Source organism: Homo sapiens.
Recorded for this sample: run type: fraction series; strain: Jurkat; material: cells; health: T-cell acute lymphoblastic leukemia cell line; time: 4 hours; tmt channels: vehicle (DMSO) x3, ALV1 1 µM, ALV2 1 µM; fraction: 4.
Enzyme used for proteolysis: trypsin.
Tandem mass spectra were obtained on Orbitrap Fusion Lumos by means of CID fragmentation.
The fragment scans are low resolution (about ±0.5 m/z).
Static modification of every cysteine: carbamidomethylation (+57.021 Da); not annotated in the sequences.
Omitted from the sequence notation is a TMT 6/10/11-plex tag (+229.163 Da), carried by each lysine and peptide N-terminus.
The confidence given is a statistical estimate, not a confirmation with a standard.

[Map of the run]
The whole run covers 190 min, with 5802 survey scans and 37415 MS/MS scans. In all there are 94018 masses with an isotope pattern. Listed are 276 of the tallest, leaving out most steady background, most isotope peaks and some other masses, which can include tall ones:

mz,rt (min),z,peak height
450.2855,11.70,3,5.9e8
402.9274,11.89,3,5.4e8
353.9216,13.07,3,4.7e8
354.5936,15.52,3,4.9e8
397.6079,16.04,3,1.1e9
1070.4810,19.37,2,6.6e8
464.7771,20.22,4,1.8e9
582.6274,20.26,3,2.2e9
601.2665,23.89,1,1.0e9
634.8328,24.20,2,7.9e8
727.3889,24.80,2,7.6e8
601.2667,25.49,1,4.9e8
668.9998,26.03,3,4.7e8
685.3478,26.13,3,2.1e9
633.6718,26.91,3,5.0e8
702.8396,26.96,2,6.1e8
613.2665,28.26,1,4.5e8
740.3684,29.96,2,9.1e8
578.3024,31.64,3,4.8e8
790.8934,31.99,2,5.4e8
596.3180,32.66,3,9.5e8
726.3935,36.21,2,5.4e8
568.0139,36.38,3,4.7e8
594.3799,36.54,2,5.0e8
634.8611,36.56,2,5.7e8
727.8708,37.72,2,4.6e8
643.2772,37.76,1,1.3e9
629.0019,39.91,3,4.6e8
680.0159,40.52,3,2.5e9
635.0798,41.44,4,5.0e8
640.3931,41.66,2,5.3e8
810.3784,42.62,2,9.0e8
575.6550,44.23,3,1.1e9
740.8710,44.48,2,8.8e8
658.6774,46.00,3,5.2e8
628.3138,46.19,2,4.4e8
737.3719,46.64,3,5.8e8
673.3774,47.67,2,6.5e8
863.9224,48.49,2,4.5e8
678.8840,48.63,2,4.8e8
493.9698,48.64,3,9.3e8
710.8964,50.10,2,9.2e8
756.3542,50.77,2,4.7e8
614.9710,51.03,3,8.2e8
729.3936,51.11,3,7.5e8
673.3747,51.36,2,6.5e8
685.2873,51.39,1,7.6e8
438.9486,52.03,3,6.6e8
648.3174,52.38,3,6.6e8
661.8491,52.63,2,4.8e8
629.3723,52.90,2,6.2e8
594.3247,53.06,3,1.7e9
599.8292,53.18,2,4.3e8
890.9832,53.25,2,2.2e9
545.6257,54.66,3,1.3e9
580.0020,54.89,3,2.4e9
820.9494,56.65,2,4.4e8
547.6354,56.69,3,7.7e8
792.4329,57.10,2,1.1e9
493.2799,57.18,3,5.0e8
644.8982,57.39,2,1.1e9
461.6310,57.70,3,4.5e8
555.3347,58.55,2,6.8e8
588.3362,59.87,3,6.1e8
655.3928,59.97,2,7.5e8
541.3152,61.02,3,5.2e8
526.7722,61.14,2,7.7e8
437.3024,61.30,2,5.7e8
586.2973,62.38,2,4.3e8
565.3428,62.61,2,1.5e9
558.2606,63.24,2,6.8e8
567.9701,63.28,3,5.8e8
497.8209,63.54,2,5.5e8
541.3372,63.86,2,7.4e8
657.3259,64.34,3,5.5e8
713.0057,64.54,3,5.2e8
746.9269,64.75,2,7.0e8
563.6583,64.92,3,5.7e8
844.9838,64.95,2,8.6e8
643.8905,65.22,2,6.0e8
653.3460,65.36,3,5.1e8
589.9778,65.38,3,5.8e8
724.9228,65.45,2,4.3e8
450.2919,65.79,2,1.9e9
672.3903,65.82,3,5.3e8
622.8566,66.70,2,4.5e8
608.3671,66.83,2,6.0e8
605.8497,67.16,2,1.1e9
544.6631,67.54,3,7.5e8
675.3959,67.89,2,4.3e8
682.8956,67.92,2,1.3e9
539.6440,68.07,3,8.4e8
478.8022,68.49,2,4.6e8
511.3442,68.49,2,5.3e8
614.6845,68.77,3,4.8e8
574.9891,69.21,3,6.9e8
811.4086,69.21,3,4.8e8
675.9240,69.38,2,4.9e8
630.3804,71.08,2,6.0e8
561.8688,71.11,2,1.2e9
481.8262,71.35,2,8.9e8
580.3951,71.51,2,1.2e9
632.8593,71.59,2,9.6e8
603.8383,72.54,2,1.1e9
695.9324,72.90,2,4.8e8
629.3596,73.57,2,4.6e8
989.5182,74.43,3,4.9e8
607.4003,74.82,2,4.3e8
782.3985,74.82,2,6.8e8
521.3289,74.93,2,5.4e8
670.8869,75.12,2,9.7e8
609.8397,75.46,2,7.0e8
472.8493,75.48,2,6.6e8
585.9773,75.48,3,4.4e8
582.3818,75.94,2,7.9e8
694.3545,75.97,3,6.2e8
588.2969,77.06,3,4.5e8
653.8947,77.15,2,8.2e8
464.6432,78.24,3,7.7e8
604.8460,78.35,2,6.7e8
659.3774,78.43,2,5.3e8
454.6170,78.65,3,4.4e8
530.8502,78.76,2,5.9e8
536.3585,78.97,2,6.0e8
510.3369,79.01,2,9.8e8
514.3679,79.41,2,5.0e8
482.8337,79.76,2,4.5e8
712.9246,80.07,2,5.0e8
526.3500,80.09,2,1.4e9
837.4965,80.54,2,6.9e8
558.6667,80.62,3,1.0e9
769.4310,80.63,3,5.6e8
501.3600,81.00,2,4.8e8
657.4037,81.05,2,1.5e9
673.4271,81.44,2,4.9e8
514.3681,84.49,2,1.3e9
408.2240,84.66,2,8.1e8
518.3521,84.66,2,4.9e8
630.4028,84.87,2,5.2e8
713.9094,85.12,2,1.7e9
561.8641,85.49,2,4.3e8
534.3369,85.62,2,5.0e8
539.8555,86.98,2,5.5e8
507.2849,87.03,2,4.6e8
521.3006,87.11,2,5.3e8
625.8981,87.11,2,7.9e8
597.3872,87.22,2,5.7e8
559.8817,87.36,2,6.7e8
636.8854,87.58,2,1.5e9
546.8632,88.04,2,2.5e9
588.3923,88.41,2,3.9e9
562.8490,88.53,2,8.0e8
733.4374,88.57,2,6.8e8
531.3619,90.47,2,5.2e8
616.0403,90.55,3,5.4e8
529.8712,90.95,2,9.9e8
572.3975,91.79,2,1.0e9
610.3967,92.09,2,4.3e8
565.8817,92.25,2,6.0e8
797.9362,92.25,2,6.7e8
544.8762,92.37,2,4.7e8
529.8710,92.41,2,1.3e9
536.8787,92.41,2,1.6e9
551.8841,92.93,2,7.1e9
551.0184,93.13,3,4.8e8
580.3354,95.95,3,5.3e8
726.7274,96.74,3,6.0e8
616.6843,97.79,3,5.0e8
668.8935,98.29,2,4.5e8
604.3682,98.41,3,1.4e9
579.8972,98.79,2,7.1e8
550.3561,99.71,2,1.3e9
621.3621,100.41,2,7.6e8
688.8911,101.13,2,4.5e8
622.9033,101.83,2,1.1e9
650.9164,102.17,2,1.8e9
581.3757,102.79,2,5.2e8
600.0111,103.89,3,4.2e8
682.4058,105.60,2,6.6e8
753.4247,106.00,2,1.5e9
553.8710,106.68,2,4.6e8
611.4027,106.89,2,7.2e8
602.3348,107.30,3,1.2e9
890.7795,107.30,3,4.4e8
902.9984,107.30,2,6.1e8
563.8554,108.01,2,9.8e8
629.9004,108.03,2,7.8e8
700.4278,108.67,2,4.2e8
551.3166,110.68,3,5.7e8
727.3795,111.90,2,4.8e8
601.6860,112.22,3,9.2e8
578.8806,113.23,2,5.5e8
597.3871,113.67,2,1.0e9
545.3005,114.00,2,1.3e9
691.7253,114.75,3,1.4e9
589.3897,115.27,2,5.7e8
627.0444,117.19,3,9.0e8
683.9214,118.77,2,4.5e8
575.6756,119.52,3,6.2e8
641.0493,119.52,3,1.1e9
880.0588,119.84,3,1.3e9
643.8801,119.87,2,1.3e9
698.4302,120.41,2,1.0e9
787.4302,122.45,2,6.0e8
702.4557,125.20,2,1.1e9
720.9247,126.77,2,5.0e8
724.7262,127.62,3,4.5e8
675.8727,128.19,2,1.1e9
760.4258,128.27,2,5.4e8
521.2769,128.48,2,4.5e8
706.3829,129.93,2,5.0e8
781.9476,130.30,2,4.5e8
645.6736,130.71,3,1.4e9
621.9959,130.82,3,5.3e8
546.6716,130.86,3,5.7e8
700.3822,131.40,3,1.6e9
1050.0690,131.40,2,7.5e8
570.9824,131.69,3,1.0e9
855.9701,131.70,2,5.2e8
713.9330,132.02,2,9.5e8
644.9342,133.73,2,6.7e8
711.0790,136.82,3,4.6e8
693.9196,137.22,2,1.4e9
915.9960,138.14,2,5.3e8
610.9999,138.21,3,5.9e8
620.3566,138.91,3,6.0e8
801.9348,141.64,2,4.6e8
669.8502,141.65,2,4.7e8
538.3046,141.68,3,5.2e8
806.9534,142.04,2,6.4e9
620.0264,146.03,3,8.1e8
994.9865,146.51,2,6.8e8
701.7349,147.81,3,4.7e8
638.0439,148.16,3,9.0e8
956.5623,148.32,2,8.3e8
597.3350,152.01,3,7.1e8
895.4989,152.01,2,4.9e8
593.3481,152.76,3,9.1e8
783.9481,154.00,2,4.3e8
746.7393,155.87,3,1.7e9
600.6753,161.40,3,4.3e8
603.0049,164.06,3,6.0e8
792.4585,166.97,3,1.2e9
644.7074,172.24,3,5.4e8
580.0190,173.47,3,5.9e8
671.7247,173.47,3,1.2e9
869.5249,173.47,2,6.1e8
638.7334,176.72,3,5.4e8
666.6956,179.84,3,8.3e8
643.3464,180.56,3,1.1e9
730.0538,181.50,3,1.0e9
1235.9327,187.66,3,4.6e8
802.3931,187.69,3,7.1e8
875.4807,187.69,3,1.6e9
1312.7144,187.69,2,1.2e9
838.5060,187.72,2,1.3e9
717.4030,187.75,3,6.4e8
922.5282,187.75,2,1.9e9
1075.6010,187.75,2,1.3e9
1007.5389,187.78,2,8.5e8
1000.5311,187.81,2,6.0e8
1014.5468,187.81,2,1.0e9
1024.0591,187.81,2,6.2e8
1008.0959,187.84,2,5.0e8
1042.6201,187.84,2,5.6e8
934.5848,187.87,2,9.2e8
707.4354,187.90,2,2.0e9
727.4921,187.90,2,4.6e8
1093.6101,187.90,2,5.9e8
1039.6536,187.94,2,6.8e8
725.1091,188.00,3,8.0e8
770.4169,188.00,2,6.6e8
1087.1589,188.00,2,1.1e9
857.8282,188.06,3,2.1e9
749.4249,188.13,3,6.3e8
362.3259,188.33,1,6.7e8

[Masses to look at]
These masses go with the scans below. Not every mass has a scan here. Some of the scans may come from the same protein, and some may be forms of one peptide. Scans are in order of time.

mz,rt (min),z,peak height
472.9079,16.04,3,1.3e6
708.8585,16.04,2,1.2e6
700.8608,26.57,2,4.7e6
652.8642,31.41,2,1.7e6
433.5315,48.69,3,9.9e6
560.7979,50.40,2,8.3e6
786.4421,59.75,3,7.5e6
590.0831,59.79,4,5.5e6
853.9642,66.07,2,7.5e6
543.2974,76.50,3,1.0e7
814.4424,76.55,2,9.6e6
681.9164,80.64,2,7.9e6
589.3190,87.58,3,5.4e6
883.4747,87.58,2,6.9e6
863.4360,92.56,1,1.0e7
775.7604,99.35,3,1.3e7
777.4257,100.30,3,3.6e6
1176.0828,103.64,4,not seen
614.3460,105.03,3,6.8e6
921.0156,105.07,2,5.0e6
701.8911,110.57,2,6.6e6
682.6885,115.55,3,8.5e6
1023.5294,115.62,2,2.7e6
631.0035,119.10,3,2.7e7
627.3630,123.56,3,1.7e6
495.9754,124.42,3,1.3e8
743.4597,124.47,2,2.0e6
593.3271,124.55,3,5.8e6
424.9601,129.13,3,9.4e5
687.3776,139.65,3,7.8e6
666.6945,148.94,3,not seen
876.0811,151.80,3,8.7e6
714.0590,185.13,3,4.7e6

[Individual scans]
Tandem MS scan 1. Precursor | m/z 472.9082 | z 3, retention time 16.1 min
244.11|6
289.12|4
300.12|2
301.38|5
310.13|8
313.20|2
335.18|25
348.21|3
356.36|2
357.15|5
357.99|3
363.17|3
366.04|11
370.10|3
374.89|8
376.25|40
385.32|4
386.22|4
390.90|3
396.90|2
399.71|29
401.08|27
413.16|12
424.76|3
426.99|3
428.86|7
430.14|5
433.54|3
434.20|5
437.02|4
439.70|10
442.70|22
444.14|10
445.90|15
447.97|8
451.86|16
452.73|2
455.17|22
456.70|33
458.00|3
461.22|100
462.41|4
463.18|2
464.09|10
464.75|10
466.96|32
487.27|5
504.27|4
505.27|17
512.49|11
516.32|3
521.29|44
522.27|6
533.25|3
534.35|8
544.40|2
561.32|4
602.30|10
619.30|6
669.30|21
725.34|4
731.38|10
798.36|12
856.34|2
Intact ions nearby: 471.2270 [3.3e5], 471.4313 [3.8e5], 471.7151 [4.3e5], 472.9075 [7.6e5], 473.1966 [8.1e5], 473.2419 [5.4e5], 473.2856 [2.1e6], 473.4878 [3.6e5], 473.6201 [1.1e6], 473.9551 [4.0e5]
Fragment matches:
* 376.25 = y1 +K
* 505.27 = y2 +E
* 619.30 = y3 +N
* 310.13 = y3++
* 374.89 = y4++ +E
* 669.30 = b3 +EYM[Oxidation]
* 798.36 = b4 +E
* 399.71 = b4++
* 456.70 = b5++ +N
* 521.29 = b6++ +E
* 487.27 = y2-H2O
* 602.30 = y3-NH3
* 731.38 = y4-NH3
* 504.27 = b2-H2O
* 512.49 = b6-H2O++
* 466.96 = parent-H2O+++
Top candidate: EYM[Oxidation]ENEK
Confidence: 99%
Protein: A-kinase anchor protein 9 (AKAP9, Q99996)

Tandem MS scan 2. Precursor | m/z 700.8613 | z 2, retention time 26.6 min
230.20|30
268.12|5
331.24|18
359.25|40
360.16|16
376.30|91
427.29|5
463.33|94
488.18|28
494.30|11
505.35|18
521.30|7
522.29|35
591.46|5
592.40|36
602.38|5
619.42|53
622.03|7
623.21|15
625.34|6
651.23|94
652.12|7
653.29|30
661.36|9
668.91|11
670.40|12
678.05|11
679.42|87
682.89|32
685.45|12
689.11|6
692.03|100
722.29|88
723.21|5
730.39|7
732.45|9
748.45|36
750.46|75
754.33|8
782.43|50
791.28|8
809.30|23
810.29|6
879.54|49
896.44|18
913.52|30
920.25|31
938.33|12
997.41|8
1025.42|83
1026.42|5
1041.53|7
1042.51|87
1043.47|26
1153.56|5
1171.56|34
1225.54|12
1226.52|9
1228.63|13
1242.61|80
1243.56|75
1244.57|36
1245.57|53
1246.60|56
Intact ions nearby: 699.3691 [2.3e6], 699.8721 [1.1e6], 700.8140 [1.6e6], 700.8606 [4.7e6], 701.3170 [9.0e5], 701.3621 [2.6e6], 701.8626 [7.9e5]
Against scan 1, this peptide measures about 15.99 Da lighter. Recurring here: that scan's y1, y2 and y3. Shifted by that mass: scan 1's b3 to 653.29, b4 to 782.43.
Fragment matches:
* 376.30 = y1 +K
* 505.35 = y2 +E
* 619.42 = y3 +N
* 748.45 = y4 +E
* 879.54 = y5 +M
* 1042.51 = y6 +Y
* 359.25 = b1 +E
* 522.29 = b2 +Y
* 653.29 = b3 +M
* 782.43 = b4 +E
* 896.44 = b5 +N
* 1025.42 = b6 +E
* 602.38 = y3-NH3
* 730.39 = y4-H2O
* 331.24 = a1
* 494.30 = a2
* 625.34 = a3
* 754.33 = a4
* 692.03 = parent-H2O++
* 1026.42 = b6 M+1
* 1043.47 = y6 M+1
Top candidate: EYMENEK
Confidence: 99%
Protein: A-kinase anchor protein 9 (AKAP9, Q99996)

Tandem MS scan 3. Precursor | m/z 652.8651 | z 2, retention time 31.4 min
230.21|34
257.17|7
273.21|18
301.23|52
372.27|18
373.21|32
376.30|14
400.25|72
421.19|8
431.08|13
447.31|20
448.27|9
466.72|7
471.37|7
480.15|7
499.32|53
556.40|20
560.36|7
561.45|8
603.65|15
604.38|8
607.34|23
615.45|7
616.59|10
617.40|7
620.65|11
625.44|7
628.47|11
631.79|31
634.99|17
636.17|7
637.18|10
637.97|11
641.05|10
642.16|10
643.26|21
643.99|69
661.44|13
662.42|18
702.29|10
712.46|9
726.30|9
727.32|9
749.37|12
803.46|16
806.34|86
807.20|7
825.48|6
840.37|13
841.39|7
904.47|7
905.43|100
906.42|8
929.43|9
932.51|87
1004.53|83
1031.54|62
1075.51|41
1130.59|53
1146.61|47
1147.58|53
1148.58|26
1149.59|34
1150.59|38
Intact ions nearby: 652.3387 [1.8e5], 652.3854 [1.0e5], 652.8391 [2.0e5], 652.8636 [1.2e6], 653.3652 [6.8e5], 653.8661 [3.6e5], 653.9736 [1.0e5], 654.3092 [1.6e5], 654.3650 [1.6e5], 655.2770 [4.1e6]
Fragment matches:
* 373.21 = y3 +VVR
* 662.42 = y5 +CE
* 749.37 = y6 +S
* 806.34 = y7 +G
* 905.43 = y8 +V
* 1004.53 = y9 +V
* 301.23 = b1 +A
* 400.25 = b2 +V
* 499.32 = b3 +V
* 556.40 = b4 +G
* 803.46 = b6 +SC
* 932.51 = b7 +E
* 1031.54 = b8 +V
* 1130.59 = b9 +V
* 257.17 = y2-NH3
* 625.44 = b5-H2O
* 273.21 = a1
* 372.27 = a2
* 471.37 = a3
* 615.45 = a5
* 904.47 = a7
* 643.99 = parent-H2O++
* 807.20 = y7 M+1
* 906.42 = y8 M+1
Top candidate: AVVGSCEVVR
Confidence: 99%
Protein: Septin-1 (SEPTIN1, Q8WYJ6)

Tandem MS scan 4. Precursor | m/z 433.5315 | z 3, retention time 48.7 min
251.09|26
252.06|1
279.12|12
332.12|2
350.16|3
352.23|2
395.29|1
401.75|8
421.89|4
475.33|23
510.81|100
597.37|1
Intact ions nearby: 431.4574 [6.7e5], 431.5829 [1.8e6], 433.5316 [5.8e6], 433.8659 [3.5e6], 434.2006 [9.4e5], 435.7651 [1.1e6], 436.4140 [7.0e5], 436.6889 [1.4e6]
Fragment matches: none
Top candidate: no confident match

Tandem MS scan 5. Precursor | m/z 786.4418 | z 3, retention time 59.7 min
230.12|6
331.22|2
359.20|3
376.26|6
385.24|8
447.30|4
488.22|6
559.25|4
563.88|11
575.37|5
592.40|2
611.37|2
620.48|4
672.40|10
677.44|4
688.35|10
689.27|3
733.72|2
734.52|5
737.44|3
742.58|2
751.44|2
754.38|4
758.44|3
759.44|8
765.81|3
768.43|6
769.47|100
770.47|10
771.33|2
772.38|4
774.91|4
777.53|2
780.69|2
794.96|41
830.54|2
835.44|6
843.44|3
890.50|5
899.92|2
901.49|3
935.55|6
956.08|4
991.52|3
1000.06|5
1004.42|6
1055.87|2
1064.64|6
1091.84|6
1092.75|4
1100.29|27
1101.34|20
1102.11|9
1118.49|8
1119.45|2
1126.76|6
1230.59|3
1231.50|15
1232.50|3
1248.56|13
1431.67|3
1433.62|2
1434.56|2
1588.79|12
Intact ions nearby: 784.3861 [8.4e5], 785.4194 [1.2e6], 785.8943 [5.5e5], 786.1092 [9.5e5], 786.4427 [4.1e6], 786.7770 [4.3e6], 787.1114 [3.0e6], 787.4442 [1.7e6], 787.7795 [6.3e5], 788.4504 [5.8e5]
Fragment matches:
* 376.26 = y1 +K
* 447.30 = y2 +A
* 575.37 = y3 +Q
* 672.40 = y4 +P
* 769.47 = y5 +P
* 385.24 = y5++
* 1126.76 = y6 +K
* 563.88 = y6++
* 620.48 = y7++ +L
* 677.44 = y8++ +N
* 734.52 = y9++ +N
* 835.44 = y11++ +AM
* 899.92 = y12++ +E
* 935.55 = y13++ +A
* 1000.06 = y14++ +E
* 488.22 = b2 +EE
* 559.25 = b3 +A
* 688.35 = b4 +E
* 759.44 = b5 +A
* 890.50 = b6 +M
* 1004.42 = b7 +N
* 1118.49 = b8 +N
* 1231.50 = b9 +L
* 1588.79 = b10 +K
* 794.96 = b10++
* 843.44 = b11++ +P
* 956.08 = b13++ +PQ
* 751.44 = y5-H2O
* 331.22 = a1
* 689.27 = b4 M+1
* 770.47 = y5 M+1
* 1119.45 = b8 M+1
* 1232.50 = b9 M+1
Top candidate: EEAEAMNNLKPPQAK
Confidence: 99%
Protein: Ashwin (C2orf49, Q9BVC5)

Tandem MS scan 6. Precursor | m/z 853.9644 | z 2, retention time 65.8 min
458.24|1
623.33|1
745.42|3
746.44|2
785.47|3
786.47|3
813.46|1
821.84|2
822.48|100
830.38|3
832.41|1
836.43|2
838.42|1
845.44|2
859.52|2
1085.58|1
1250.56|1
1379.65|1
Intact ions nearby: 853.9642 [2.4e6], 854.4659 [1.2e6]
Fragment matches:
* 623.33 = y5
* 458.24 = b2 +VE
* 745.42 = b5 +STV
* 830.38 = a6
* 746.44 = b5 M+1
Top candidate: VESTVIPESTIM[Oxidation]R
Confidence: 90%
Protein: A-kinase anchor protein 9 (AKAP9, Q99996)

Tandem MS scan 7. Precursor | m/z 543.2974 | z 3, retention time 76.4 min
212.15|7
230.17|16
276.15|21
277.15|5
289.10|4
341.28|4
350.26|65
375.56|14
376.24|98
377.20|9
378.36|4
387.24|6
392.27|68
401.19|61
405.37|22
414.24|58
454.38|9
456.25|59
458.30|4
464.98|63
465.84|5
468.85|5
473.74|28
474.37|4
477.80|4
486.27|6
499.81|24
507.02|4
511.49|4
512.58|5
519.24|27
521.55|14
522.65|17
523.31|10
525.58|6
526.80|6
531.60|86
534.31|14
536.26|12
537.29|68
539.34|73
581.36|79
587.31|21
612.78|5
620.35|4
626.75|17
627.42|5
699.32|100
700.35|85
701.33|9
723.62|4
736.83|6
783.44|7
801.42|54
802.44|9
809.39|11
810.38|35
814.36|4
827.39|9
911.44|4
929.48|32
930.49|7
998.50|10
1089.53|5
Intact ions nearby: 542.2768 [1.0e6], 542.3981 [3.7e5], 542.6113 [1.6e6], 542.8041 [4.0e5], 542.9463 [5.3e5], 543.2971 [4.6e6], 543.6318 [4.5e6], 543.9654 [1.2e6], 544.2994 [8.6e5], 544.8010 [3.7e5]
Fragment matches:
* 376.24 = y1 +K
* 539.34 = y2 +Y
* 699.32 = y3 +C
* 350.26 = y3++
* 827.39 = y4 +Q
* 414.24 = y4++
* 464.98 = y5++ +T
* 521.55 = y6++ +L
* 458.30 = b2 +DL
* 587.31 = b3 +E
* 801.42 = b5 +LT
* 401.19 = b5++
* 929.48 = b6 +Q
* 1089.53 = b7 +C
* 626.75 = b8++ +Y
* 783.44 = b5-H2O
* 392.27 = b5-H2O++
* 536.26 = b7-H2O++
* 537.29 = parent-H2O+++
* 377.20 = y1 M+1
* 802.44 = b5 M+1
* 930.49 = b6 M+1
Top candidate: DLELTQCYK
Confidence: 99%
Protein: A-kinase anchor protein 9 (AKAP9, Q99996)

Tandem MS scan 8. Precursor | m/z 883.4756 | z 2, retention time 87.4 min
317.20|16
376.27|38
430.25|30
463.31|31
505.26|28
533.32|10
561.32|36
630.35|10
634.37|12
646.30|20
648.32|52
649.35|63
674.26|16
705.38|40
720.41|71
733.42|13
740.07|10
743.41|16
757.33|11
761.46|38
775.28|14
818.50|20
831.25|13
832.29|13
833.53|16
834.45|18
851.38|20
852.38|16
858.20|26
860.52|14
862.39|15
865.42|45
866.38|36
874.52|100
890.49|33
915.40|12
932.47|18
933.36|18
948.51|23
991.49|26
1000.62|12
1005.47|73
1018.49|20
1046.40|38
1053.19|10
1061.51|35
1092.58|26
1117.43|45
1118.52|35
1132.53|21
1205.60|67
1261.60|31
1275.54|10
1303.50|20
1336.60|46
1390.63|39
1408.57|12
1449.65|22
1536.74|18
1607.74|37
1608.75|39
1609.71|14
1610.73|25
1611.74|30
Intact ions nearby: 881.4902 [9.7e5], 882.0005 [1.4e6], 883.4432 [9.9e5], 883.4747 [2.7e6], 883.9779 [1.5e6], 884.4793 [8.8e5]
Fragment matches:
* 376.27 = y1 +K
* 505.26 = y2 +E
* 634.37 = y3 +E
* 705.38 = y4 +A
* 834.45 = y5 +E
* 948.51 = y6 +N
* 1005.47 = y7 +G
* 1118.52 = y8 +L
* 1205.60 = y9 +S
* 1336.60 = y10 +M
* 1449.65 = y11 +L
* 317.20 = b1 +S
* 430.25 = b2 +L
* 561.32 = b3 +M
* 648.32 = b4 +S
* 761.46 = b5 +L
* 818.50 = b6 +G
* 932.47 = b7 +N
* 1061.51 = b8 +E
* 1132.53 = b9 +A
* 1261.60 = b10 +E
* 1390.63 = b11 +E
* 630.35 = b4-H2O
* 743.41 = b5-H2O
* 915.40 = b7-NH3
* 533.32 = a3
* 733.42 = a5
* 874.52 = parent-H2O++
Top candidate: SLMSLGNEAEEK
Confidence: 99%
Protein: Zinc finger ZZ-type and EF-hand domain-containing protein 1 (ZZEF1, O43149)

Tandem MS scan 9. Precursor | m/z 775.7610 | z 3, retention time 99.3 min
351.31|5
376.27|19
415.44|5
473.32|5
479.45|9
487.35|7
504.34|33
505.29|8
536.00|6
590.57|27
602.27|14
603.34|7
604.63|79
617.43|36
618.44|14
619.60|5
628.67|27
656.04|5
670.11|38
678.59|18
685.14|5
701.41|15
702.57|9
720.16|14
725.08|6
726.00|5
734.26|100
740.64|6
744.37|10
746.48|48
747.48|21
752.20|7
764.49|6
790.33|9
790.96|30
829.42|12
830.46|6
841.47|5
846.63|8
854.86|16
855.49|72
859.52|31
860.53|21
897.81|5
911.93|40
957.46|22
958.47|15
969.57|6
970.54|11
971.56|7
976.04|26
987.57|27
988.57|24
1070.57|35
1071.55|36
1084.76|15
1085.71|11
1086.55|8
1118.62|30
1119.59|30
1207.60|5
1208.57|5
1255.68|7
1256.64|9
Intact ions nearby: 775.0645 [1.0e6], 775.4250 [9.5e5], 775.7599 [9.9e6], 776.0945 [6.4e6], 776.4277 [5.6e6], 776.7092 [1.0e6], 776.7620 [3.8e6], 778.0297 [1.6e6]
Fragment matches:
* 376.27 = y1 +K
* 504.34 = y2 +Q
* 617.43 = y3 +I
* 746.48 = y4 +E
* 859.52 = y5 +L
* 987.57 = y6 +Q
* 1118.62 = y7 +M
* 1255.68 = y8 +H
* 628.67 = y8++
* 685.14 = y9++ +L
* 473.32 = b2 +NE
* 602.27 = b3 +E
* 701.41 = b4 +V
* 829.42 = b5 +Q
* 957.46 = b6 +Q
* 479.45 = b6++
* 1070.57 = b7 +L
* 536.00 = b7++
* 1207.60 = b8 +H
* 604.63 = b8++
* 670.11 = b9++ +M
* 734.26 = b10++ +Q
* 790.33 = b11++ +L
* 854.86 = b12++ +E
* 911.93 = b13++ +I
* 487.35 = y2-NH3
* 841.47 = y5-H2O
* 969.57 = y6-H2O
* 970.54 = y6-NH3
* 505.29 = y2 M+1
* 603.34 = b3 M+1
* 618.44 = y3 M+1
* 702.57 = b4 M+1
* 747.48 = y4 M+1
* 830.46 = b5 M+1
* 860.53 = y5 M+1
* 958.47 = b6 M+1
* 971.56 = y6-NH3 M+1
Top candidate: NEEVQQLHMQLEIQK
Confidence: 99%
Protein: A-kinase anchor protein 9 (AKAP9, Q99996)

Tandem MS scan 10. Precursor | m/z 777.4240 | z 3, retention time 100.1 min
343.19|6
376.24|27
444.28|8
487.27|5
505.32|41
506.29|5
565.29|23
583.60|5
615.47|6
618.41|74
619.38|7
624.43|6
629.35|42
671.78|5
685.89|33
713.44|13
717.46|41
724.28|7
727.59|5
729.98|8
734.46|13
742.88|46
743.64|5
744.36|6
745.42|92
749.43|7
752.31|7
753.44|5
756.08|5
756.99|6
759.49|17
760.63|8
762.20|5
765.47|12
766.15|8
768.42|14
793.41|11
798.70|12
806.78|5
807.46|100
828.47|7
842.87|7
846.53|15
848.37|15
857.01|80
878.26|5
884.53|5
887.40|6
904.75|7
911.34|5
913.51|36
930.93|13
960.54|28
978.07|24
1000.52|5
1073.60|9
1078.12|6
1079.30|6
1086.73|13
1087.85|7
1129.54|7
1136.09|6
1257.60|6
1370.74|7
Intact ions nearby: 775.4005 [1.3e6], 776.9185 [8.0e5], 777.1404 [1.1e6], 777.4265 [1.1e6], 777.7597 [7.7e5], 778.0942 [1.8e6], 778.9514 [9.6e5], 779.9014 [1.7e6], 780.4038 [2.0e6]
Fragment matches:
* 376.24 = y1 +K
* 505.32 = y2 +E
* 618.41 = y3 +I
* 717.46 = y4 +V
* 846.53 = y5 +E
* 960.54 = y6 +N
* 1073.60 = y7 +L
* 887.40 = b5
* 444.28 = b5++
* 1000.52 = b6 +I
* 1129.54 = b7 +E
* 565.29 = b7++
* 1257.60 = b8 +Q
* 1370.74 = b9 +L
* 685.89 = b9++
* 742.88 = b10++ +N
* 807.46 = b11++ +E
* 857.01 = b12++ +V
* 913.51 = b13++ +I
* 978.07 = b14++ +E
* 487.27 = y2-H2O
* 828.47 = y5-H2O
* 713.44 = y10-H2O++
* 629.35 = b3 or b8++
* 798.70 = b11-H2O++ or b11-NH3++
* 848.37 = b12-H2O++ or b12-NH3++
* 506.29 = y2 M+1
* 619.38 = y3 M+1
Top candidate: NREEEIEQLNEVIEK
Confidence: 99%
Protein: A-kinase anchor protein 9 (AKAP9, Q99996)

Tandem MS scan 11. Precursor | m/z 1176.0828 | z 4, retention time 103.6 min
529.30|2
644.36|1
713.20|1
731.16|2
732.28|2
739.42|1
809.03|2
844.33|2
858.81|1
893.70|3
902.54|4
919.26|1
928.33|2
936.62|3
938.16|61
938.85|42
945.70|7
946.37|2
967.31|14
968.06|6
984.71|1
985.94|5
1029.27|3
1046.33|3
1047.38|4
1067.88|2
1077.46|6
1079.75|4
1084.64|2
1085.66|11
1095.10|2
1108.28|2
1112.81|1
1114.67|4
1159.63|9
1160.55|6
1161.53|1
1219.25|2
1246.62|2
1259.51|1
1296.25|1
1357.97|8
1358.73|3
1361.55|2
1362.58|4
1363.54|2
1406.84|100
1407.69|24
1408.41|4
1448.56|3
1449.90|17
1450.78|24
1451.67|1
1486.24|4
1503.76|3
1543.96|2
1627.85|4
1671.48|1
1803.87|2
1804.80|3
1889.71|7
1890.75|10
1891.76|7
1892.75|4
Fragment matches:
* 844.33 = y5
* 1503.76 = y9
* 1357.97 = y21++
* 938.16 = y22+++ +P
* 1449.90 = y23++ +S
* 1219.25 = y31+++
* 529.30 = b3 +DPS
* 1046.33 = b7
* 1159.63 = b8 +I
* 1246.62 = b9 +S
* 1361.55 = b10 +D
* 1448.56 = b11 +S
* 1889.71 = b16
* 967.31 = y23+++ or y13++
* 1160.55 = b8 M+1
* 1890.75 = b16 M+1
Top candidate: DPSCQTQISDSPADASPPTGLPDAEDSEVSSQKPIEEK with an M+1 precursor
Confidence: 90%
Protein: Zinc finger ZZ-type and EF-hand domain-containing protein 1 (ZZEF1, O43149)

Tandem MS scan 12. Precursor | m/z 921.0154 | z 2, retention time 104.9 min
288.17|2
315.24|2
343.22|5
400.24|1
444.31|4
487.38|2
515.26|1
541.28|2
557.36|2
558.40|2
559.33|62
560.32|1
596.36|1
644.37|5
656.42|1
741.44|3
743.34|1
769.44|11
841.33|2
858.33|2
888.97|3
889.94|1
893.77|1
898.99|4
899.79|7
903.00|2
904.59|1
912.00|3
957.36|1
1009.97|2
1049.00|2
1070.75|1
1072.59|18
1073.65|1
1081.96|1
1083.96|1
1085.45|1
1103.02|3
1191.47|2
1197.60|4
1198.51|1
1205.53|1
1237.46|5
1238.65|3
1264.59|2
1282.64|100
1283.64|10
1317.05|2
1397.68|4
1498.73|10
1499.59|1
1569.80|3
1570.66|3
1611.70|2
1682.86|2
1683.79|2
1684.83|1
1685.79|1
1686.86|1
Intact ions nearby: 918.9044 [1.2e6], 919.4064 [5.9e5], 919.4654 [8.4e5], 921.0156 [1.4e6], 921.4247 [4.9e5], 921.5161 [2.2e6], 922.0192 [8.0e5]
Fragment matches:
* 644.37 = y6
* 1072.59 = y10
* 1282.64 = y12 +PI
* 1397.68 = y13 +D
* 1498.73 = y14 +T
* 444.31 = b2 +LT
* 559.33 = b3 +D
* 769.44 = b5 +PI
* 1197.60 = b9
* 1569.80 = b13
* 541.28 = b3-H2O
* 315.24 = a1
* 741.44 = a5
* 912.00 = parent-H2O++
* 560.32 = b3 M+1
* 1073.65 = y10 M+1
* 1198.51 = b9 M+1
* 1283.64 = y12 M+1
* 1499.59 = y14 M+1
* 1570.66 = b13 M+1
Top candidate: LTDPIPTTETSIAPR
Confidence: 99%
Protein: AP2-associated protein kinase 1 (AAK1, Q2M2I8)

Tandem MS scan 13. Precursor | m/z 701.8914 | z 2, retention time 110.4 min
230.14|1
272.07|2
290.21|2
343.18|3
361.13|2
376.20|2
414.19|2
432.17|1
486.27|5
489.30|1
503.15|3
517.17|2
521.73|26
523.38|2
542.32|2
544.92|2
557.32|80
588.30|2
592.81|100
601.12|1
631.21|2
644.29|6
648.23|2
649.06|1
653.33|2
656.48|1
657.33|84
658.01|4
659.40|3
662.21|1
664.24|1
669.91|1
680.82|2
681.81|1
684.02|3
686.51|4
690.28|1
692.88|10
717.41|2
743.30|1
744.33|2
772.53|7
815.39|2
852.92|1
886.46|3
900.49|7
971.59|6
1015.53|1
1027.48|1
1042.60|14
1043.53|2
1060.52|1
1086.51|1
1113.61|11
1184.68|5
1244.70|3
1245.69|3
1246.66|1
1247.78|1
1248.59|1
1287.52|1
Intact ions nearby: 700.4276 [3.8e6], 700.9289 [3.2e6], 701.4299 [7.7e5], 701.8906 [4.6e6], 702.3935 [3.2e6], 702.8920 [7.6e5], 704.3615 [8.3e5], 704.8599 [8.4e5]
Fragment matches:
* 290.21 = y3 +AEA
* 361.13 = y4 +A
* 432.17 = y5 +A
* 503.15 = y6 +A
* 659.40 = b4
* 772.53 = b5 +L
* 900.49 = b6 +Q
* 971.59 = b7 +A
* 1042.60 = b8 +A
* 1113.61 = b9 +A
* 1184.68 = b10 +A
* 272.07 = y3-H2O
* 343.18 = y4-H2O
* 414.19 = y5-H2O
* 692.88 = parent-H2O++
* 1043.53 = b8 M+1
Top candidate: STQLLQAAAAEA
Confidence: 90%
Protein: AP2-associated protein kinase 1 (AAK1, Q2M2I8)

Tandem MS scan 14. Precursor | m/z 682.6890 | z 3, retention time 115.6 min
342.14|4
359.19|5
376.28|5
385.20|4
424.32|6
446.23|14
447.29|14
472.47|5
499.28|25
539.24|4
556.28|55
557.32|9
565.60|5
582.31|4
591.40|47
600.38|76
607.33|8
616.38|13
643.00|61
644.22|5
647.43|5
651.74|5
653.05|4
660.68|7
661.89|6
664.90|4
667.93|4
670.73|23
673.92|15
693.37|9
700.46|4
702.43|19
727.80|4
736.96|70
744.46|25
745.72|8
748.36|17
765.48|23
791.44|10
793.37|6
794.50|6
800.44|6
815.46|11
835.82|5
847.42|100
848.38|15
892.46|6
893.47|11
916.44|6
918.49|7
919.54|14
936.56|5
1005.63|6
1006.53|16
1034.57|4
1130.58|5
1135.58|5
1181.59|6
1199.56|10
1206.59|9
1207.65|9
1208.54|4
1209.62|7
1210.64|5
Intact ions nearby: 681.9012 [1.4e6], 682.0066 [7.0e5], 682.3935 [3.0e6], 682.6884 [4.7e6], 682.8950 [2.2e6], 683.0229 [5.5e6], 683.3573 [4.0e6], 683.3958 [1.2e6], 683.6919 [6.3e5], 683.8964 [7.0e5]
Fragment matches:
* 499.28 = y5
* 556.28 = y6 +G
* 744.46 = y8 +TS
* 815.46 = y9 +A
* 916.44 = y10 +T
* 1199.56 = y12 +PW
* 600.38 = y12++
* 359.19 = b1 +E
* 748.36 = b4 +PEY
* 847.42 = b5 +V
* 1130.58 = b7 +PW
* 616.38 = b8++ +T
* 702.43 = b10++ +AT
* 745.72 = b11++ +S
* 936.56 = b16++
* 385.20 = y4-NH3
* 539.24 = y6-NH3
* 1181.59 = y12-H2O
* 591.40 = y12-H2O++
* 607.33 = b8-H2O++
* 643.00 = b9-H2O++
* 693.37 = b10-H2O++
* 736.96 = b11-H2O++
* 765.48 = b12-H2O++
* 848.38 = b5 M+1
Top candidate: EPEYVPWTATSGPGGIR
Confidence: 99%
Protein: Nuclear pore complex protein Nup133 (NUP133, Q8WUM0)

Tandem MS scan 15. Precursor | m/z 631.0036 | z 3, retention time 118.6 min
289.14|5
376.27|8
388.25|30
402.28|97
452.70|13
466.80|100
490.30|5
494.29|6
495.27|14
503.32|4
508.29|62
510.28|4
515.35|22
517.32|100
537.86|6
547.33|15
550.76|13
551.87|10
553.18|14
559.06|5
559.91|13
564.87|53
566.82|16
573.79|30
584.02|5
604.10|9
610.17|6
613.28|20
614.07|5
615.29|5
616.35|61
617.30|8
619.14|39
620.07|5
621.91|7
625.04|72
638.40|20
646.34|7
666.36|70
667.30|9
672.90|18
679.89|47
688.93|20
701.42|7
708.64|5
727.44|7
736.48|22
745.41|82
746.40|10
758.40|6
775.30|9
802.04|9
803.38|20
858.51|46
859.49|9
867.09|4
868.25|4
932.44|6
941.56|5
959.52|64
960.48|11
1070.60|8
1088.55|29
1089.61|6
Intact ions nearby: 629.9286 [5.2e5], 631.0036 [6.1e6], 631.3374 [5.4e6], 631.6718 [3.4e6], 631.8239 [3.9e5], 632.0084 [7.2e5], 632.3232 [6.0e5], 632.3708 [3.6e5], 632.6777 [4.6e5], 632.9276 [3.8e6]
Fragment matches:
* 289.14 = y2 +NR
* 402.28 = y3 +I
* 515.35 = y4 +I
* 616.35 = y5 +T
* 858.51 = y7 +LE
* 959.52 = y8 +T
* 1088.55 = y9 +E
* 613.28 = y10++ +H
* 553.18 = b2 +CY
* 666.36 = b3 +L
* 803.38 = b4 +H
* 932.44 = b5 +E
* 466.80 = b5++
* 517.32 = b6++ +T
* 573.79 = b7++ +L
* 688.93 = b9++ +ET
* 802.04 = b11++ +II
* 727.44 = y6-H2O
* 941.56 = y8-H2O
* 1070.60 = y9-H2O
* 508.29 = b6-H2O++
* 564.87 = b7-H2O++
* 679.89 = b9-H2O++
* 736.48 = b10-H2O++
* 638.40 = b8++ or a3
* 745.41 = y6 or b10++
* 625.04 = parent-H2O+++
* 617.30 = y5 M+1
* 667.30 = b3 M+1
* 859.49 = y7 M+1
* 960.48 = y8 M+1
* 1089.61 = y9 M+1
Top candidate: CYLHETLETIINR
Confidence: 99%
Protein: 5'-AMP-activated protein kinase subunit gamma-1 (PRKAG1, P54619)

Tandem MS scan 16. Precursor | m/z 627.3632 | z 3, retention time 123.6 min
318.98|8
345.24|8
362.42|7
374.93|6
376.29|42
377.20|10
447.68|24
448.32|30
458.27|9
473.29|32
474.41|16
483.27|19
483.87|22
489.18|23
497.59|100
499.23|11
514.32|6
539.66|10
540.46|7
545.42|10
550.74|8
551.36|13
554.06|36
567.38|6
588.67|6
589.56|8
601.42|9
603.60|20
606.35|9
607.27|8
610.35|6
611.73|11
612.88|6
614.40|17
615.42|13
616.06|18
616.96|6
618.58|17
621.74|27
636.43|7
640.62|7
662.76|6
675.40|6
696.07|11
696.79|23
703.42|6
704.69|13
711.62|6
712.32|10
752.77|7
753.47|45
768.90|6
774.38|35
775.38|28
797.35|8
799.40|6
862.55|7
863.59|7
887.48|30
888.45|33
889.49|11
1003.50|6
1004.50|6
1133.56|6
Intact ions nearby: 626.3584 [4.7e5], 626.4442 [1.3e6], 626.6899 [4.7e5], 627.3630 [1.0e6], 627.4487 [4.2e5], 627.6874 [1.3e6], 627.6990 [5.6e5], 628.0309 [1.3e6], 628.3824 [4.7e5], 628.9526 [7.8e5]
Fragment matches:
* 345.24 = y3 +GLR
* 458.27 = y4 +I
* 614.40 = y6 +GV
* 774.38 = y7 +C
* 887.48 = y8 +L
* 550.74 = y10++ +NV
* 499.23 = b3 +VGI
* 636.43 = b4 +H
* 318.98 = b4++
* 362.42 = b5++ +S
* 447.68 = b7++ +GN
* 497.59 = b8++ +V
* 554.06 = b9++ +L
* 712.32 = b12++ +CGV
Top candidate: VGIHSGNVLCGVIGLR
Confidence: 99%
Protein: Adenylate cyclase type 7 (ADCY7, P51828)

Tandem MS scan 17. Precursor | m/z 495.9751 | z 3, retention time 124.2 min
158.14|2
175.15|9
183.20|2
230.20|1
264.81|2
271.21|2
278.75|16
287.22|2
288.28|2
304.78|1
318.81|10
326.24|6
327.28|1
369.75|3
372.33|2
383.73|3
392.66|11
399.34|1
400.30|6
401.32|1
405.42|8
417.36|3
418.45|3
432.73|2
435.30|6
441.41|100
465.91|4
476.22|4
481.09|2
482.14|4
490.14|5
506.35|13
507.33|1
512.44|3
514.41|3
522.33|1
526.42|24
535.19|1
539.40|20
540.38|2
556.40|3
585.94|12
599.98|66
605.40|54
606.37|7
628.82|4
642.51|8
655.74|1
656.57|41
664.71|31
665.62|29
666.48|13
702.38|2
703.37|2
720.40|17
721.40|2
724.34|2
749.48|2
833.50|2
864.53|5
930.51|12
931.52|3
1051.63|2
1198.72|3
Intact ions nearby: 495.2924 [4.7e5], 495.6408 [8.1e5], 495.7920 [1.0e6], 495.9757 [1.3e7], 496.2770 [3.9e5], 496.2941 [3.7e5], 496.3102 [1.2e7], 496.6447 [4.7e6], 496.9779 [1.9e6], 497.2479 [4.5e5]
Fragment matches:
* 175.15 = y1 +R
* 435.30 = y3 +FL
* 506.35 = y4 +A
* 605.40 = y5 +V
* 720.40 = y6 +D
* 833.50 = y7 +L
* 930.51 = y8 +P
* 465.91 = y8++
* 287.22 = b1 +G
* 400.30 = b2 +L
* 556.40 = b3 +R
* 278.75 = b3++
* 383.73 = b5++ +PL
* 441.41 = b6++ +D
* 1051.63 = b8 +VA
* 526.42 = b8++
* 1198.72 = b9 +F
* 599.98 = b9++
* 656.57 = b10++ +L
* 158.14 = y1-NH3
* 271.21 = y2-NH3
* 539.40 = b3-NH3
* 864.53 = b6-NH3
* 372.33 = a2
* 490.14 = parent-H2O+++
* 401.32 = b2 M+1
* 507.33 = y4 M+1
* 540.38 = b3-NH3 M+1
* 606.37 = y5 M+1
* 721.40 = y6 M+1
* 931.52 = y8 M+1
Top candidate: GLRPLDVAFLR
Confidence: 99%
Protein: Septin-1 (SEPTIN1, Q8WYJ6)

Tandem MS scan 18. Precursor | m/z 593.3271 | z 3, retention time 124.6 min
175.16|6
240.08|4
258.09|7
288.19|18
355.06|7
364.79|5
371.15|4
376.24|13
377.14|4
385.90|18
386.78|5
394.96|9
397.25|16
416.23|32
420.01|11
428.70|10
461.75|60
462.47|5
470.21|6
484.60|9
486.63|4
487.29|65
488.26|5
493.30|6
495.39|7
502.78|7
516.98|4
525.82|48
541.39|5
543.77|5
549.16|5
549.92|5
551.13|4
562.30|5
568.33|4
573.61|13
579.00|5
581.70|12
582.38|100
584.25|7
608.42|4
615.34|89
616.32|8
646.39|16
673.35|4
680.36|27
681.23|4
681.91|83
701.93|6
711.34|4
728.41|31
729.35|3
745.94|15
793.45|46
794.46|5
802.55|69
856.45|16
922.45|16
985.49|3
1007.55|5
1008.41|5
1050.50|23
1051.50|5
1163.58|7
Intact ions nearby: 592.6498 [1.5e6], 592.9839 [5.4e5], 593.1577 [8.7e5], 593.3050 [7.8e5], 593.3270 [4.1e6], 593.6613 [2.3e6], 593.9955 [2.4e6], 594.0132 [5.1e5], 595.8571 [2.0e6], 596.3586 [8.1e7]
Fragment matches:
* 175.16 = y1 +R
* 288.19 = y2 +I
* 416.23 = y3 +Q
* 487.29 = y4 +A
* 615.34 = y5 +Q
* 728.41 = y6 +L
* 364.79 = y6++
* 856.45 = y7 +Q
* 428.70 = y7++
* 985.49 = y8 +E
* 493.30 = y8++
* 549.92 = y9++ +I
* 680.36 = b4
* 793.45 = b5 +I
* 397.25 = b5++
* 922.45 = b6 +E
* 461.75 = b6++
* 1050.50 = b7 +Q
* 525.82 = b7++
* 1163.58 = b8 +L
* 582.38 = b8++
* 646.39 = b9++ +Q
* 681.91 = b10++ +A
* 745.94 = b11++ +Q
* 802.55 = b12++ +I
* 470.21 = y4-NH3
* 484.60 = y8-H2O++ or y8-NH3++
* 488.26 = y4 M+1
* 616.32 = y5 M+1
* 681.23 = b4 M+1
* 729.35 = y6 M+1
* 794.46 = b5 M+1
* 1051.50 = b7 M+1
Top candidate: AYSEIEQLQAQIR
Confidence: 99%
Protein: Chondroitin sulfate glucuronyltransferase (CHPF2, Q9P2E5)

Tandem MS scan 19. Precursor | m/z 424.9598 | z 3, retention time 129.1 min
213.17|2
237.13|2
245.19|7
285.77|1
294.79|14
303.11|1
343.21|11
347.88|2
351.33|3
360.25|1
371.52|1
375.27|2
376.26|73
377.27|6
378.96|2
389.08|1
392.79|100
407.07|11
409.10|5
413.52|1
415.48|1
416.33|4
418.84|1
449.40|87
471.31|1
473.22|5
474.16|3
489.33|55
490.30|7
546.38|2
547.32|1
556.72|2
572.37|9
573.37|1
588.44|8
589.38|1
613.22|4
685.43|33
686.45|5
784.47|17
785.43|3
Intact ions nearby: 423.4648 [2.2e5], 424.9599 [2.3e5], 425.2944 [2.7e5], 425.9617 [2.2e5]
Fragment matches:
* 376.26 = y1 +K
* 489.33 = y2 +L
* 245.19 = y2++
* 588.44 = y3 +V
* 294.79 = y3++
* 351.33 = y4++ +I
* 572.37 = b4
* 685.43 = b5 +I
* 784.47 = b6 +V
* 392.79 = b6++
* 449.40 = b7++ +L
* 473.22 = a3
* 343.21 = b1 or b5++
* 377.27 = y1 M+1
* 490.30 = y2 M+1
* 573.37 = b4 M+1
* 589.38 = y3 M+1
* 686.45 = b5 M+1
* 785.43 = b6 M+1
Top candidate: LSAAIVLK
Confidence: 98%
Protein: Nuclear pore complex protein Nup133 (NUP133, Q8WUM0)

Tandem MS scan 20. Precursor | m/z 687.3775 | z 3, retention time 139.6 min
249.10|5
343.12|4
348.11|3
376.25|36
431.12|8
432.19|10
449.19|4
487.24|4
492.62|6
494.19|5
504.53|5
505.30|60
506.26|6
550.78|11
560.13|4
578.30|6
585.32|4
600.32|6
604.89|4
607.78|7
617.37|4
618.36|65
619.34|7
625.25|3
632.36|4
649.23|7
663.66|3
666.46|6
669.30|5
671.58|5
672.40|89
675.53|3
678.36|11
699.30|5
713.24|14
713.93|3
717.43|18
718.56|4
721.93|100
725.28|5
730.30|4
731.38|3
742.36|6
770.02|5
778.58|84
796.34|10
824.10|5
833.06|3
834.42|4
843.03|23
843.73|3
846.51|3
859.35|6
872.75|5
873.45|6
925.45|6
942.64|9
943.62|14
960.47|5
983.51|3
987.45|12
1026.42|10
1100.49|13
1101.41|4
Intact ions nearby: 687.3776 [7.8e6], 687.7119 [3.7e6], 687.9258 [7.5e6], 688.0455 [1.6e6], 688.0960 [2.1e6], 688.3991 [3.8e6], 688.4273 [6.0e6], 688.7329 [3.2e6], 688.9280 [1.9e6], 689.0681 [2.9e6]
Relative to scan 10, this peptide measures about 270.14 Da lighter. Shared peaks include that scan's y1, y2, y3, y4, y5 and y6. Moved by the same mass: that scan's b5 to 617.37 (b3 here), b6 to 730.30 (b4 here), b7 to 859.35 (b5 here), b8 to 987.45 (b6 here), b9 to 1100.49 (b7 here).
Fragment matches:
* 376.25 = y1 +K
* 505.30 = y2 +E
* 618.36 = y3 +I
* 717.43 = y4 +V
* 846.51 = y5 +E
* 960.47 = y6 +N
* 617.37 = b3 +EEE
* 730.30 = b4 +I
* 859.35 = b5 +E
* 987.45 = b6 +Q
* 494.19 = b6++
* 1100.49 = b7 +L
* 550.78 = b7++
* 607.78 = b8++ +N
* 672.40 = b9++ +E
* 721.93 = b10++ +V
* 778.58 = b11++ +I
* 843.03 = b12++ +E
* 487.24 = y2-H2O
* 600.32 = y3-H2O
* 506.26 = y2 M+1
* 619.34 = y3 M+1
* 718.56 = y4 M+1
* 1101.41 = b7 M+1
Top candidate: EEEIEQLNEVIEK
Confidence: 99%
Protein: A-kinase anchor protein 9 (AKAP9, Q99996)

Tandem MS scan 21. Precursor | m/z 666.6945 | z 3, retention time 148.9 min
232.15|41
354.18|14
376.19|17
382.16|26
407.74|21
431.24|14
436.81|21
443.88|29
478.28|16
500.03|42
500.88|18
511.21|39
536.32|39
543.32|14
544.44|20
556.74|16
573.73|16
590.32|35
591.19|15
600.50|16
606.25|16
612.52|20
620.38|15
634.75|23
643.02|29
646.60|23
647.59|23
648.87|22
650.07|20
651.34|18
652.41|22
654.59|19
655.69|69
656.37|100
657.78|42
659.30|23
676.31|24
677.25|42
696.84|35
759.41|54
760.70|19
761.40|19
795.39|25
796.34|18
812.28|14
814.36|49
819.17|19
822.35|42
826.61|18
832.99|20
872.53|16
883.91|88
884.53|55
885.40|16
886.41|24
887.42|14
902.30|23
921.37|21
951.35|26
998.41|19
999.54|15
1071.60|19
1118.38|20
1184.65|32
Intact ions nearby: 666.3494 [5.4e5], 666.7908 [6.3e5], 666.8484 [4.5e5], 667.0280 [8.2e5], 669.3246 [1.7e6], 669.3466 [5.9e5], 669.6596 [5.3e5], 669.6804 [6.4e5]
Fragment matches:
* 232.15 = y2 +GR
* 478.28 = y4 +MN[Deamidated]
* 606.25 = y5 +Q
* 677.25 = y6 +A
* 814.36 = y7 +H
* 407.74 = y7++
* 998.41 = y9 +AL
* 500.03 = y9++
* 620.38 = y11++ +IQ
* 543.32 = b3 +SLL
* 759.41 = b5 +SE
* 872.53 = b6 +I
* 1071.60 = b8 +QA
* 536.32 = b8++
* 1184.65 = b9 +L
* 696.84 = b11++ +HA
* 761.40 = b12++ +Q
* 826.61 = b13++ +M
* 883.91 = b14++ +N[Deamidated]
* 659.30 = y6-H2O
* 652.41 = b10-H2O++
* 999.54 = y9 M+1
Top candidate: SLLSEIQALHAQMN[Deamidated]GR
Confidence: 99%
Protein: A-kinase anchor protein 9 (AKAP9, Q99996)

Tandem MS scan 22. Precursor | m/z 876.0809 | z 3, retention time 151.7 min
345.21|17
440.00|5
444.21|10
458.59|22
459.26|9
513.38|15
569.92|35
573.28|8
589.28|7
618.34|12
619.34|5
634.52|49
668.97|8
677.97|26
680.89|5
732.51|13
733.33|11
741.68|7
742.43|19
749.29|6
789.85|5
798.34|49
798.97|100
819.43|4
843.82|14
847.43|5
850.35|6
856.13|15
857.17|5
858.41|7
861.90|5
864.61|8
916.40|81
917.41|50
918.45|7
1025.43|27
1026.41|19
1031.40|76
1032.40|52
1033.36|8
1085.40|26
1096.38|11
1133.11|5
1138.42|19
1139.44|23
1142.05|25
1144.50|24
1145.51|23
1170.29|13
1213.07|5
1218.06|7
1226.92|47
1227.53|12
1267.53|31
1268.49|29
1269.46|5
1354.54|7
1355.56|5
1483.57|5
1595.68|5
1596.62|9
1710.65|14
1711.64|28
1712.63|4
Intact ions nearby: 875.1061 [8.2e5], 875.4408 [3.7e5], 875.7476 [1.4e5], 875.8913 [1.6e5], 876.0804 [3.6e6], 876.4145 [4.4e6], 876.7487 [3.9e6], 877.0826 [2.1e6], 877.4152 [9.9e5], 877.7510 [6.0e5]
Fragment matches:
* 345.21 = y3 +GIR
* 618.34 = y5 +CL
* 819.43 = y7 +SN
* 916.40 = y8 +P
* 1031.40 = y9 +D
* 1144.50 = y10 +L
* 573.28 = y10++
* 589.28 = b3 +QAC
* 749.29 = b4 +C
* 1025.43 = b6 +EF
* 513.38 = b6++
* 1138.42 = b7 +L
* 569.92 = b7++
* 1267.53 = b8 +E
* 634.52 = b8++
* 1354.54 = b9 +S
* 677.97 = b9++
* 741.68 = b10++ +Q
* 1595.68 = b11 +L
* 798.34 = b11++
* 1710.65 = b12 +D
* 856.13 = b12++
* 1085.40 = b16++
* 1170.29 = b18++ +LG
* 1226.92 = b19++ +I
* 850.35 = a5
* 619.34 = y5 M+1
* 917.41 = y8 M+1
* 1026.41 = b6 M+1
* 1032.40 = y9 M+1
* 1268.49 = b8 M+1
* 1355.56 = b9 M+1
Top candidate: QACCEFLESQLDPSNCLGIR
Confidence: 99%
Protein: Kelch-like protein 12 (KLHL12, Q53G59)

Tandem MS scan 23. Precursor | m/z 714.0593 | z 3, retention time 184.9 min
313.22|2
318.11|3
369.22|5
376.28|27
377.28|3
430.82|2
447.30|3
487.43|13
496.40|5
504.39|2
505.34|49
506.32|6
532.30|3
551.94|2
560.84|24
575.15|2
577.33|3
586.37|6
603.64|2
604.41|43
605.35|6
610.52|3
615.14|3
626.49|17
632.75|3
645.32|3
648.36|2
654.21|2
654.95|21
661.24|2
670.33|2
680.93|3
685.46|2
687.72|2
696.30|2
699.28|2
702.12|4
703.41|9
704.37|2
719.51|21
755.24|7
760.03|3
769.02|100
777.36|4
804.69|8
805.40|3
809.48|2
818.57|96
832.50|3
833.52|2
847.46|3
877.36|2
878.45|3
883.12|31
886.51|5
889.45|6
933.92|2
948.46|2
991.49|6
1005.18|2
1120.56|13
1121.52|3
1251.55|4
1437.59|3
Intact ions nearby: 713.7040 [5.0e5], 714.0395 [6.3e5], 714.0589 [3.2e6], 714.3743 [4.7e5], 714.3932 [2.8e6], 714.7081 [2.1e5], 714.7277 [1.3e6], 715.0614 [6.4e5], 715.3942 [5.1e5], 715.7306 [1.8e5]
Fragment matches:
* 376.28 = y1 +K
* 505.34 = y2 +E
* 604.41 = y3 +V
* 703.41 = y4 +V
* 832.50 = y5 +E
* 889.45 = y6 +G
* 577.33 = b3 +TFV
* 648.36 = b4 +A
* 777.36 = b5 +E
* 878.45 = b6 +T
* 991.49 = b7 +L
* 496.40 = b7++
* 1120.56 = b8 +E
* 560.84 = b8++
* 1251.55 = b9 +M
* 626.49 = b9++
* 654.95 = b10++ +G
* 1437.59 = b11 +E
* 719.51 = b11++
* 769.02 = b12++ +V
* 818.57 = b13++ +V
* 883.12 = b14++ +E
* 586.37 = y3-H2O
* 685.46 = y4-H2O
* 487.43 = b7-H2O++
* 760.03 = b12-H2O++
* 809.48 = b13-H2O++
* 377.28 = y1 M+1
* 506.32 = y2 M+1
* 605.35 = y3 M+1
* 704.37 = y4 M+1
* 1121.52 = b8 M+1
Top candidate: TFVAETLEMGEVVEK
Confidence: 99%
Protein: A-kinase anchor protein 9 (AKAP9, Q99996)

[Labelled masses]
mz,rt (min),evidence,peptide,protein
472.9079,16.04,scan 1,EYM[Oxidation]ENEK,AKAP9
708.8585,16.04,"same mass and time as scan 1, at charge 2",EYM[Oxidation]ENEK,AKAP9
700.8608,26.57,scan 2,EYMENEK,AKAP9
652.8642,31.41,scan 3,AVVGSCEVVR,SEPTIN1
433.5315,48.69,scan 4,no label,-
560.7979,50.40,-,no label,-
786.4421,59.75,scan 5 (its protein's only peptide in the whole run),EEAEAMNNLKPPQAK,C2orf49 (rests on one peptide)
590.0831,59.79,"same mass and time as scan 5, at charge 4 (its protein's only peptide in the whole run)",EEAEAMNNLKPPQAK,C2orf49 (rests on one peptide)
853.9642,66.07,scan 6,VESTVIPESTIM[Oxidation]R,AKAP9
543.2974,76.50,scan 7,DLELTQCYK,AKAP9
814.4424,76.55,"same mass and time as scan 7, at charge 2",DLELTQCYK,AKAP9
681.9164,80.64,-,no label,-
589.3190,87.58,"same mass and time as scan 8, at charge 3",SLMSLGNEAEEK,ZZEF1
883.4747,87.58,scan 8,SLMSLGNEAEEK,ZZEF1
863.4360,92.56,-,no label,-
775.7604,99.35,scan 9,NEEVQQLHMQLEIQK,AKAP9
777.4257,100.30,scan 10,NREEEIEQLNEVIEK,AKAP9
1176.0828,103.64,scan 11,DPSCQTQISDSPADASPPTGLPDAEDSEVSSQKPIEEK with an M+1 precursor,ZZEF1
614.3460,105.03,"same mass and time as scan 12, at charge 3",LTDPIPTTETSIAPR,AAK1
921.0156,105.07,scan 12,LTDPIPTTETSIAPR,AAK1
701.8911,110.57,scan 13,STQLLQAAAAEA,AAK1
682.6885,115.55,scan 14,EPEYVPWTATSGPGGIR,NUP133
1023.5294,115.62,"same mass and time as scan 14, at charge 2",EPEYVPWTATSGPGGIR,NUP133
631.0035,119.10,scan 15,CYLHETLETIINR,PRKAG1
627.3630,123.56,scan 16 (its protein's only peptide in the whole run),VGIHSGNVLCGVIGLR,ADCY7 (rests on one peptide)
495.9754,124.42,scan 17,GLRPLDVAFLR,SEPTIN1
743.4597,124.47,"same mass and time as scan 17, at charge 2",GLRPLDVAFLR,SEPTIN1
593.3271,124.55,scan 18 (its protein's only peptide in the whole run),AYSEIEQLQAQIR,CHPF2 (rests on one peptide)
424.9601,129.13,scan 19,LSAAIVLK,NUP133
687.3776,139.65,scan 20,EEEIEQLNEVIEK,AKAP9
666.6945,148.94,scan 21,SLLSEIQALHAQMN[Deamidated]GR,AKAP9
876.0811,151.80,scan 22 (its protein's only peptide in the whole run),QACCEFLESQLDPSNCLGIR,KLHL12 (rests on one peptide)
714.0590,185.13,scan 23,TFVAETLEMGEVVEK,AKAP9

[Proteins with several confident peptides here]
- Scans 1, 2, 6, 7, 9, 10, 20, 21 and 23: 8 peptides of A-kinase anchor protein 9 (AKAP9, Q99996). These scans cover residues 73-85, 922-936, 1133-1139, 2223-2237, 2344-2358, 2512-2520 and 3089-3104 of its 3907 residues.
- Scans 3 and 17: 2 peptides of Septin-1 (SEPTIN1, Q8WYJ6). These scans cover residues 152-162 and 231-240 of its 372 residues.
- Scans 8 and 11: 2 peptides of Zinc finger ZZ-type and EF-hand domain-containing protein 1 (ZZEF1, O43149). These scans cover residues 1392-1403 and 2034-2071 of its 2961 residues.
- Scans 12 and 13: 2 peptides of AP2-associated protein kinase 1 (AAK1, Q2M2I8). These scans cover residues 353-367 and 652-663 of its 961 residues.
- Scans 14 and 19: 2 peptides of Nuclear pore complex protein Nup133 (NUP133, Q8WUM0). These scans cover residues 647-654 and 759-775 of its 1156 residues.